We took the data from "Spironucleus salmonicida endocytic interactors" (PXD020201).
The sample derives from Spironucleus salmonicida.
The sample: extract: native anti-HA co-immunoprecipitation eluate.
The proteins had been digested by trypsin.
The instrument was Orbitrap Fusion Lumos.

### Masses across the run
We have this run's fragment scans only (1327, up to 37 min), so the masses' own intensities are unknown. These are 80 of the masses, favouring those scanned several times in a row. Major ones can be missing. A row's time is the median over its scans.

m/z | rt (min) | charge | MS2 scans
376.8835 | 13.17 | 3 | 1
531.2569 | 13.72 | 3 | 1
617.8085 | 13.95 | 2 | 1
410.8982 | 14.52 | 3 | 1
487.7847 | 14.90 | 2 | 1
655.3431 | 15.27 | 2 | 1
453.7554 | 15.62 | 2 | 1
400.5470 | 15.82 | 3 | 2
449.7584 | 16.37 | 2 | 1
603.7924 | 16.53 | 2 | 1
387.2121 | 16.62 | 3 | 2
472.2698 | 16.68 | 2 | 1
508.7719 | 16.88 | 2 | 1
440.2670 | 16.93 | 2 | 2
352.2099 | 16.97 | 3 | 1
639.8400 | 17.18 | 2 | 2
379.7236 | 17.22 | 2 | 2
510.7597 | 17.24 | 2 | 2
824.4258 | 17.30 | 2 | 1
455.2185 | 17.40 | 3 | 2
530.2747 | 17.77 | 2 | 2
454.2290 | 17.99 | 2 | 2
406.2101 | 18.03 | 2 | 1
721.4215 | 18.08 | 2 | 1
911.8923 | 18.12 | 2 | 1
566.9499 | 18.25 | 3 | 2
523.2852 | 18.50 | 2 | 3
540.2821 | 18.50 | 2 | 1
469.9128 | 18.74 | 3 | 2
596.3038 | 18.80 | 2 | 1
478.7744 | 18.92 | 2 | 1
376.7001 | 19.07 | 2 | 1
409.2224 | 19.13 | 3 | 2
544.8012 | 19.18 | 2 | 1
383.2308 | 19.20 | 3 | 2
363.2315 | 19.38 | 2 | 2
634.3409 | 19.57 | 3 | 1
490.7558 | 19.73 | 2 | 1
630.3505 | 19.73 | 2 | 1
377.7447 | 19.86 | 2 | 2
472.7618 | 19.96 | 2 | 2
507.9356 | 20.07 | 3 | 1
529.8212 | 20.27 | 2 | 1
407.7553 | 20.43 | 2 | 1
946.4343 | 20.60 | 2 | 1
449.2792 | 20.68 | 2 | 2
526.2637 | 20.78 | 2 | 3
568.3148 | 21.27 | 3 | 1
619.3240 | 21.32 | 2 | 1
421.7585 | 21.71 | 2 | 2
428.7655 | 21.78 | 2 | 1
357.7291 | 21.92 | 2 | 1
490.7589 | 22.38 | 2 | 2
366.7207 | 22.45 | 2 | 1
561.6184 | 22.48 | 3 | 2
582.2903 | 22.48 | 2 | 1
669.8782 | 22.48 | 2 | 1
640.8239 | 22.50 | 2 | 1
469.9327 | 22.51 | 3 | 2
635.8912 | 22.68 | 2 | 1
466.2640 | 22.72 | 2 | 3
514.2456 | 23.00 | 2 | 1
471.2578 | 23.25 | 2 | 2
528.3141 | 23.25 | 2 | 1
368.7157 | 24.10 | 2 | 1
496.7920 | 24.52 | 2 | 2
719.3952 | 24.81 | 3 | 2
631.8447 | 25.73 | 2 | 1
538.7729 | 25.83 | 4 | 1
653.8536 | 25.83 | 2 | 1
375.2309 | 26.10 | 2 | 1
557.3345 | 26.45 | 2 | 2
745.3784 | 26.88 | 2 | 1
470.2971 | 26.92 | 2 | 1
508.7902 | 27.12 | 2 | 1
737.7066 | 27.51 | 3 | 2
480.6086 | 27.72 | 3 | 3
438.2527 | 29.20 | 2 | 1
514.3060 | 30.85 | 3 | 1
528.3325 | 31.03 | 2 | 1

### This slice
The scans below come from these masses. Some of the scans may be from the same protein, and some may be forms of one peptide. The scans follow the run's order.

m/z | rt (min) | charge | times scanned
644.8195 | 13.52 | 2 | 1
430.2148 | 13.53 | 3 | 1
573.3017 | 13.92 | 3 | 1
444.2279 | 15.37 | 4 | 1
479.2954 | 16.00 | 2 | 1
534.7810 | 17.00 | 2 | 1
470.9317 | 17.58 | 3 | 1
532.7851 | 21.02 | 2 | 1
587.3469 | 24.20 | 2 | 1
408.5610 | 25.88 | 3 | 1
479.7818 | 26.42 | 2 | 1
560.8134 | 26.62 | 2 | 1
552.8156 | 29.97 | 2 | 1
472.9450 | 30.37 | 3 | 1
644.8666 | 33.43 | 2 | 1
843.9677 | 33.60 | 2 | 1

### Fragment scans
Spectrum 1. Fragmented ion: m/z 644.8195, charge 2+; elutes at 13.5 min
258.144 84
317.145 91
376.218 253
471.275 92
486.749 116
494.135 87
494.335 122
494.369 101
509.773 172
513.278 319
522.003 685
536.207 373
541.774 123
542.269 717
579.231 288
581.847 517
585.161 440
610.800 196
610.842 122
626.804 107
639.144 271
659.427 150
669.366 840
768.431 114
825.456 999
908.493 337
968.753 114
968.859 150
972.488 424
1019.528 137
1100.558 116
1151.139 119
Fragment assignments:
y3 +TQK: 376.218
y4 +H: 513.278
y6 +GV: 669.366
y7 +V: 768.431
y8 +G: 825.456
y9 +M[Oxidation]: 972.488
y9++: 486.749
y10 +Q: 1100.558
b3 +TSQ: 317.145
y2-NH3: 258.144
y9-CH4SO: 908.493
y10-H2O++: 541.774
y10-NH3++: 542.269
Best match: TSQM[Oxidation]GVGVHTQK
Posterior probability: 0.99

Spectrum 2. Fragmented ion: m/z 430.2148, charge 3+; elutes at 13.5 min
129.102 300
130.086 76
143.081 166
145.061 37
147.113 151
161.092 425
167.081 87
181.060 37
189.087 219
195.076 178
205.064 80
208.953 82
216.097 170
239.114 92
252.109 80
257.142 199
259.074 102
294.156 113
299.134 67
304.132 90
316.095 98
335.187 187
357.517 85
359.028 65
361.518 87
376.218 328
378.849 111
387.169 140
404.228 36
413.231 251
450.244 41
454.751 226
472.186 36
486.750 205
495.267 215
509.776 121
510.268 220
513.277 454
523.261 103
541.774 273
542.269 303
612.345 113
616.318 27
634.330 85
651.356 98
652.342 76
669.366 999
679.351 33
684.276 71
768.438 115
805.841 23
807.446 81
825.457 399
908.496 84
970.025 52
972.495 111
Same neutral mass as scan 1, at another charge and at about the same time. Shared peaks include that scan's y3, y4, y6, y7, y8, y9 and y9++.
Fragment assignments:
y1 +K: 147.113
y3 +TQ: 376.218
y4 +H: 513.277
y4++: 257.142
y5 +V: 612.345
y6 +G: 669.366
y6++: 335.187
y7 +V: 768.438
y8 +G: 825.457
y8++: 413.231
y9 +M[Oxidation]: 972.495
y9++: 486.750
b2 +TS: 189.087
y1-H2O: 129.102
y1-NH3: 130.086
y4-H2O: 495.267
y6-H2O: 651.356
y6-NH3: 652.342
y8-H2O: 807.446
y8-H2O++: 404.228
y9-CH4SO: 908.496
y9-CH4SO++: 454.751
y10-H2O++: 541.774
y10-NH3++: 542.269
b3-H2O: 299.134
a2: 161.092
internal M[Oxidation]G: 205.064
internal SQ: 216.097
internal HT: 239.114
internal GVH: 294.156
internal M[Oxidation]GV: 304.132
Best match: TSQM[Oxidation]GVGVHTQK
Posterior probability: 0.99

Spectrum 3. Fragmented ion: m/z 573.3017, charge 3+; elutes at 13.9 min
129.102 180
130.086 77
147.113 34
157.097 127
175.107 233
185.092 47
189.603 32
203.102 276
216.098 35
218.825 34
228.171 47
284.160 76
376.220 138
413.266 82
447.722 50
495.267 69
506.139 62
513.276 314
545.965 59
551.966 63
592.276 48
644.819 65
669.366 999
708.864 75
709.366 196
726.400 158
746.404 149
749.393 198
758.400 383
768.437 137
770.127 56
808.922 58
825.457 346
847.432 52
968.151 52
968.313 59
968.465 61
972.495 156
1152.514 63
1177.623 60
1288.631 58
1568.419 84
Relative to scan 1, this peptide measures about 429.26 Da heavier. Recurring here: scan 1's y3, y4, y6, y7, y8 and y9. Moved by the same mass: scan 1's b3 to 746.404 (b7 here).
Fragment assignments:
y1 +K: 147.113
y3 +TQ: 376.220
y4 +H: 513.276
y6 +GV: 669.366
y7 +V: 768.437
y8 +G: 825.457
y9 +M[Oxidation]: 972.495
y12 +TSQ: 1288.631
y12++: 644.819
y13++ +K: 708.864
y14++ +V: 758.400
y15++ +T: 808.922
b2 +TT: 203.102
b7: 746.404
y1-H2O: 129.102
y1-NH3: 130.086
y4-H2O: 495.267
y14-CH4SO++: 726.400
y14-H2O++: 749.393
b2-H2O: 185.092
b3-H2O: 284.160
a2: 175.107
parent-CH4SO+++: 551.966
internal GV: 157.097
internal SQ: 216.098
internal VK: 228.171
Best match: TTVKTSQM[Oxidation]GVGVHTQK
Posterior probability: 0.99

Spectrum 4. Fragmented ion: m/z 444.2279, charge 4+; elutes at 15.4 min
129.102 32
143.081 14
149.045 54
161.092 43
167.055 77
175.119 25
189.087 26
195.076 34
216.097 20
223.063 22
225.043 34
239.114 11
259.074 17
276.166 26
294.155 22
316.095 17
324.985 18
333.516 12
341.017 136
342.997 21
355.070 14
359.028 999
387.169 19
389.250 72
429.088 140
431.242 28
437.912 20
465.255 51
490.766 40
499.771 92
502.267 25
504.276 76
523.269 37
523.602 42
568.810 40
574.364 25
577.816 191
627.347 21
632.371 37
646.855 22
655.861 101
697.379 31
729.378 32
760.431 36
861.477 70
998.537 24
Relative to scan 1, the neutral mass is about 485.26 Da heavier. Moved by the same mass, divided by the ion's charge: that scan's y3 to 861.477 (y7 here), y4 to 998.537 (y8 here), y9++ to 729.378 (y13++ here).
Fragment assignments:
y1 +R: 175.119
y2 +T: 276.166
y3 +L: 389.250
y4 +D: 504.276
y5 +K: 632.371
y6 +Q: 760.431
y7 +T: 861.477
y7++: 431.242
y8 +H: 998.537
y8++: 499.771
y8+++: 333.516
y10++ +GV: 577.816
y11++ +V: 627.347
y12++ +G: 655.861
y13++ +M[Oxidation]: 729.378
b2 +TS: 189.087
y8-H2O++: 490.766
y10-H2O++: 568.810
y12-H2O++: 646.855
y13-CH4SO++: 697.379
a2: 161.092
internal GVH: 294.155
Best match: TSQM[Oxidation]GVGVHTQKDLTR
Posterior probability: 0.99

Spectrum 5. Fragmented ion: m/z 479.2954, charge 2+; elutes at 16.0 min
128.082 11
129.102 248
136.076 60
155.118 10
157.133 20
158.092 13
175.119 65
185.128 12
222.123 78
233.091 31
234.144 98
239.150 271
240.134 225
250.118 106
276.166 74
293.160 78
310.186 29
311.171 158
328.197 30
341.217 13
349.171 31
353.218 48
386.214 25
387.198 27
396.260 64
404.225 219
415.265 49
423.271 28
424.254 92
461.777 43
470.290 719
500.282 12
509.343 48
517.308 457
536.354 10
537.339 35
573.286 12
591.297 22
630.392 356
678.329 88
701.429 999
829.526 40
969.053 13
Fragment assignments:
y1 +R: 175.119
y2 +T: 276.166
y3 +Q: 404.225
y4 +L: 517.308
y5 +L: 630.392
y6 +A: 701.429
y7 +K: 829.526
y7++: 415.265
b3 +QKA: 328.197
y1-NH3: 158.092
y3-H2O: 386.214
y3-NH3: 387.198
y4-NH3: 500.282
b2-H2O: 239.150
b2-NH3: 240.134
b3-H2O: 310.186
b3-NH3: 311.171
b4-H2O: 423.271
b4-NH3: 424.254
b5-H2O: 536.354
b5-NH3: 537.339
parent-H2O++: 470.290
internal AL-CO: 157.133
internal AL: 185.128
Best match: QKALLQTR
Posterior probability: 0.99

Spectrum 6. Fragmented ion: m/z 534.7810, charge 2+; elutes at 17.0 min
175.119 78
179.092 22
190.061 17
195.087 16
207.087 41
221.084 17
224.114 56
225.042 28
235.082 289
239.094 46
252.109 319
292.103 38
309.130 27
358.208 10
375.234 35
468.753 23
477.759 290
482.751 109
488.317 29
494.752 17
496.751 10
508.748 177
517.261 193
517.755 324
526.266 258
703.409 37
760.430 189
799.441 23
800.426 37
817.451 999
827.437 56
Fragment assignments:
y1 +R: 175.119
y3 +SL: 375.234
y4 +L: 488.317
y6 +NT: 703.409
y7 +G: 760.430
y8 +G: 817.451
y9++ +H: 477.759
b2 +NH: 252.109
b3 +G: 309.130
y3-NH3: 358.208
y8-H2O: 799.441
y8-NH3: 800.426
y9-H2O++: 468.753
b2-NH3: 235.082
b3-NH3: 292.103
a2: 224.114
parent-NH3++: 526.266
internal HG: 195.087
Best match: NHGGNTLSLR
Posterior probability: 0.99

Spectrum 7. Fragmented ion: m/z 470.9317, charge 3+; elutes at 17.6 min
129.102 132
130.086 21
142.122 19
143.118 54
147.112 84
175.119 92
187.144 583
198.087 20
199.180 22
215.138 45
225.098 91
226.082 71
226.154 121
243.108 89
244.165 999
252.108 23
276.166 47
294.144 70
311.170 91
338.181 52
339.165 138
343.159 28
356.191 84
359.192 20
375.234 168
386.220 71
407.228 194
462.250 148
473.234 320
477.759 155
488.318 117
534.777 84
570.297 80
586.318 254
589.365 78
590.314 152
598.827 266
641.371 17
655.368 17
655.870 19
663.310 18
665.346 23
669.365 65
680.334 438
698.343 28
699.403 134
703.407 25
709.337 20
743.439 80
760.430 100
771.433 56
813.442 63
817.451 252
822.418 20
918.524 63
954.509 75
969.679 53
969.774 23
Compared with scan 6, the neutral mass is about 342.23 Da heavier. Shared peaks include that scan's y1, y3, y4, y6, y7, y8 and y9++.
Fragment assignments:
y1 +R: 175.119
y3 +SL: 375.234
y4 +L: 488.318
y5 +T: 589.365
y6 +N: 703.407
y7 +G: 760.430
y8 +G: 817.451
y9 +H: 954.509
y9++: 477.759
y10++ +N: 534.777
y11++ +K: 598.827
y12++ +I: 655.368
b2 +TI: 215.138
b8: 822.418
y11-NH3++: 590.314
a2: 187.144
internal HGG: 252.108
y12++ isotope: 655.870
Best match: TIKNHGGNTLSLR
Posterior probability: 0.99

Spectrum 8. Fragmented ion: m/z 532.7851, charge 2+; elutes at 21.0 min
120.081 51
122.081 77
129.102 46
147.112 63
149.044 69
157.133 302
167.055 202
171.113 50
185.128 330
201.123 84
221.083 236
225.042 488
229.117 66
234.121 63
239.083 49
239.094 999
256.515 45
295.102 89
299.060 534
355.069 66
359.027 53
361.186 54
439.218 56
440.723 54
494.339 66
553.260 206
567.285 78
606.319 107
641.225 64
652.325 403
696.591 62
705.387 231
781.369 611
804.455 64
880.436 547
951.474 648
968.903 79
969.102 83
Fragment assignments:
y1 +K: 147.112
y3 +YE: 439.218
y4 +N: 553.260
y5 +V: 652.325
y6 +E: 781.369
y7 +V: 880.436
y7++: 440.723
y8 +A: 951.474
b2 +IA: 185.128
y1-H2O: 129.102
a2: 157.133
internal AV: 171.113
internal VE-CO: 201.123
internal VE: 229.117
Best match: IAVEVNYEK
Posterior probability: 0.99

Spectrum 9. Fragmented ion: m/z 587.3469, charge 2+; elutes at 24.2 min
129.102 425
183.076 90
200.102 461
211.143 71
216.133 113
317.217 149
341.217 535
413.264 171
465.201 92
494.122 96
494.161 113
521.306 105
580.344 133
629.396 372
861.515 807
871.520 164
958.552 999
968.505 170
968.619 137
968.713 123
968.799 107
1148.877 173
Fragment assignments:
y3 +GLK: 317.217
y7: 629.396
y9 +EL: 871.520
y10 +S: 958.552
b2 +SK: 216.133
y1-H2O: 129.102
Best match: SKSELGALAGLK
Posterior probability: 0.90

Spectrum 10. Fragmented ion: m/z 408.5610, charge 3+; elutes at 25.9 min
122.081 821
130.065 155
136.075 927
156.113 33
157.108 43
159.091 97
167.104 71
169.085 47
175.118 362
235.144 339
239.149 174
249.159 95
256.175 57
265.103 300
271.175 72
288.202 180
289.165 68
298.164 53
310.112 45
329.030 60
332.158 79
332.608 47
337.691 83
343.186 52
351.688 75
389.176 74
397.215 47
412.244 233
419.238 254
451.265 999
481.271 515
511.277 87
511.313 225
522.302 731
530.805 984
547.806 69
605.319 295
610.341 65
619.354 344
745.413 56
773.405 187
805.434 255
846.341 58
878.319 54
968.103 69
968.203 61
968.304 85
Fragment assignments:
y1 +R: 175.118
y2 +I: 288.202
y3 +Y: 451.265
y4 +A: 522.302
y5 +P: 619.354
y6 +W: 805.434
y7++ +R: 481.271
y8++ +V: 530.805
b3 +YVR: 419.238
b4 +W: 605.319
b5++ +P: 351.688
b6 +A: 773.405
y1-H2O: 157.108
y2-NH3: 271.175
a2: 235.144
a6: 745.413
internal VR: 256.175
internal PAY: 332.158
internal RW: 343.186
internal RWPA: 511.277
imm(Y): 136.075
imm(W): 159.091
Best match: YVRWPAYIR
Posterior probability: 0.99

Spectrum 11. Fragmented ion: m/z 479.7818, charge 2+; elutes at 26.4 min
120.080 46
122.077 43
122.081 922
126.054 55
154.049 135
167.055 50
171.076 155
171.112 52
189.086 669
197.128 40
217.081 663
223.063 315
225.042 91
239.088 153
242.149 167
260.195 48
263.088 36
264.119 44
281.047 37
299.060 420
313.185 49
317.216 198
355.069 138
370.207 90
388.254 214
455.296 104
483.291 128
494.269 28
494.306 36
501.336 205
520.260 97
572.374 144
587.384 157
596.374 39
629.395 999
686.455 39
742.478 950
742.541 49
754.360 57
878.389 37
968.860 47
Fragment assignments:
y2 +LK: 260.195
y3 +G: 317.216
y4 +A: 388.254
y5 +L: 501.336
y6 +A: 572.374
y7 +G: 629.395
y8 +L: 742.478
b2 +SE: 217.081
a2: 189.086
internal LG: 171.112
internal LGA: 242.149
internal GALA: 313.185
Best match: SELGALAGLK
Posterior probability: 0.99
Apparently also in the isolation window: RHPEYAVSVLLR, 3+, precursor 480.61. Ions: b4 520.260, y5 587.384, y6 686.455, b6 754.360

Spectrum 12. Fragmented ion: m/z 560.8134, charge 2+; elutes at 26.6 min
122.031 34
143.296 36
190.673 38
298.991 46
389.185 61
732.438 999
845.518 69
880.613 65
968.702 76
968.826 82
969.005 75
Fragment assignments:
y6: 732.438
y7 +I: 845.518
b3 +M[Oxidation]QI: 389.185
Best match: M[Oxidation]QIPYAIIR
Posterior probability: 0.90

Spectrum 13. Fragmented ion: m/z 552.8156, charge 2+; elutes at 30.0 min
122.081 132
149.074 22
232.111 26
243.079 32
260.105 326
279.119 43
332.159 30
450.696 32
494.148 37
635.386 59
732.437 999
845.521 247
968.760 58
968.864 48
Fragment assignments:
y5: 635.386
y6 +P: 732.437
y7 +I: 845.521
b2 +MQ: 260.105
b2-NH3: 243.079
a2: 232.111
internal PYA: 332.159
Best match: MQIPYAIIR
Posterior probability: 0.90

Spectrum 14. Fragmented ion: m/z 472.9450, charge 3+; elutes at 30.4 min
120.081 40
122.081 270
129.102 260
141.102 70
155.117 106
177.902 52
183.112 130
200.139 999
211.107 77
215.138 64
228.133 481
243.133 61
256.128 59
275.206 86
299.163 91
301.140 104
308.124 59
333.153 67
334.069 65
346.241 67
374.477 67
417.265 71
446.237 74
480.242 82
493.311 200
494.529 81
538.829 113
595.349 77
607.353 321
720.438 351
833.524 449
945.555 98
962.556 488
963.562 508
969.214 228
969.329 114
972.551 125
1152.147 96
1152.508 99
Fragment assignments:
y2 +KK: 275.206
y3 +A: 346.241
y4 +F: 493.311
y5 +N: 607.353
y6 +L: 720.438
y7 +I: 833.524
y7++: 417.265
y8 +E: 962.556
y10++ +NI: 595.349
b2 +NL: 228.133
y1-H2O: 129.102
b2-NH3: 211.107
a2: 200.139
internal IE-CO: 215.138
internal IE: 243.133
internal NFA: 333.153
internal LNFA: 446.237
imm(F): 120.081
y8 isotope: 963.562
Best match: NLNIEILNFAKK
Posterior probability: 0.99

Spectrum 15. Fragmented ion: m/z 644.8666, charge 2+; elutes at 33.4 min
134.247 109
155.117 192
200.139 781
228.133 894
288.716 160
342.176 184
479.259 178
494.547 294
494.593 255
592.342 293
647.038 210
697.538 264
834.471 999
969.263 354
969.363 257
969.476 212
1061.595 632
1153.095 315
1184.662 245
Compared with scan 14, this peptide measures about 128.09 Da lighter. Recurring here: that scan's b2. Moved by the same mass: scan 14's y5 to 479.259 (y4 here), y6 to 592.342 (y5 here), y8 to 834.471 (y7 here).
Fragment assignments:
y4: 479.259
y5 +L: 592.342
y7 +EI: 834.471
y9 +NI: 1061.595
b2 +NL: 228.133
b3 +N: 342.176
a2: 200.139
Best match: NLNIEILNFAK
Posterior probability: 0.99

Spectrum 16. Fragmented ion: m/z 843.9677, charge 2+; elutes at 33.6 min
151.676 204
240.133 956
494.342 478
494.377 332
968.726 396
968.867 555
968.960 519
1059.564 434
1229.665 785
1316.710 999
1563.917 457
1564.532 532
Fragment assignments:
y9: 1059.564
y11 +GI: 1229.665
y12 +S: 1316.710
b3-H2O: 240.133
Best match: ASVISGINEVTNLIEK
Posterior probability: 0.60

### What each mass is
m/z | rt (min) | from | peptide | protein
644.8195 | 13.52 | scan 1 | TSQM[Oxidation]GVGVHTQK | 60S ribosomal protein L7a (V6LKX0)
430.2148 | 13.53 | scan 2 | TSQM[Oxidation]GVGVHTQK | 60S ribosomal protein L7a (V6LKX0)
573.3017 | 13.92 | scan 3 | TTVKTSQM[Oxidation]GVGVHTQK | 60S ribosomal protein L7a (V6LKX0)
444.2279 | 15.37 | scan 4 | TSQM[Oxidation]GVGVHTQKDLTR | 60S ribosomal protein L7a (V6LKX0)
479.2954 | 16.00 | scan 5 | QKALLQTR | 60S ribosomal protein L7a (V6LKX0)
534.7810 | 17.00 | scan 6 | NHGGNTLSLR | 60S ribosomal protein L7a (V6LKX0)
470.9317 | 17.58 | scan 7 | TIKNHGGNTLSLR | 60S ribosomal protein L7a (V6LKX0)
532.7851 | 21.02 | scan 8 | IAVEVNYEK | 60S ribosomal protein L7a (V6LKX0)
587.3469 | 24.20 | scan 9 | SKSELGALAGLK | 60S ribosomal protein L7a (V6LKX0)
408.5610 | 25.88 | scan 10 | YVRWPAYIR | 60S ribosomal protein L7a (V6LKX0)
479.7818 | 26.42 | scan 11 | SELGALAGLK | 60S ribosomal protein L7a (V6LKX0)
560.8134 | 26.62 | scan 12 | M[Oxidation]QIPYAIIR | 60S ribosomal protein L7a (V6LKX0)
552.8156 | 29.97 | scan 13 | MQIPYAIIR | 60S ribosomal protein L7a (V6LKX0)
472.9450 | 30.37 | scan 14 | NLNIEILNFAKK | 60S ribosomal protein L7a (V6LKX0)
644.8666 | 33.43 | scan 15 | NLNIEILNFAK | 60S ribosomal protein L7a (V6LKX0)
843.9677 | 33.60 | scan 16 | ASVISGINEVTNLIEK (uncertain) | 60S ribosomal protein L7a (V6LKX0), if the peptide is right

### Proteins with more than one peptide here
- Scans 1, 2, 3, 4, 5, 6, 7, 8, 9, 10, 11, 12, 13, 14 and 15: 13 peptides of 60S ribosomal protein L7a (SS50377_15689, V6LKX0). These scans cover residues 16-44, 48-55, 72-83, 153-173 and 198-219 of its 230 residues. Scan 16 may belong here too.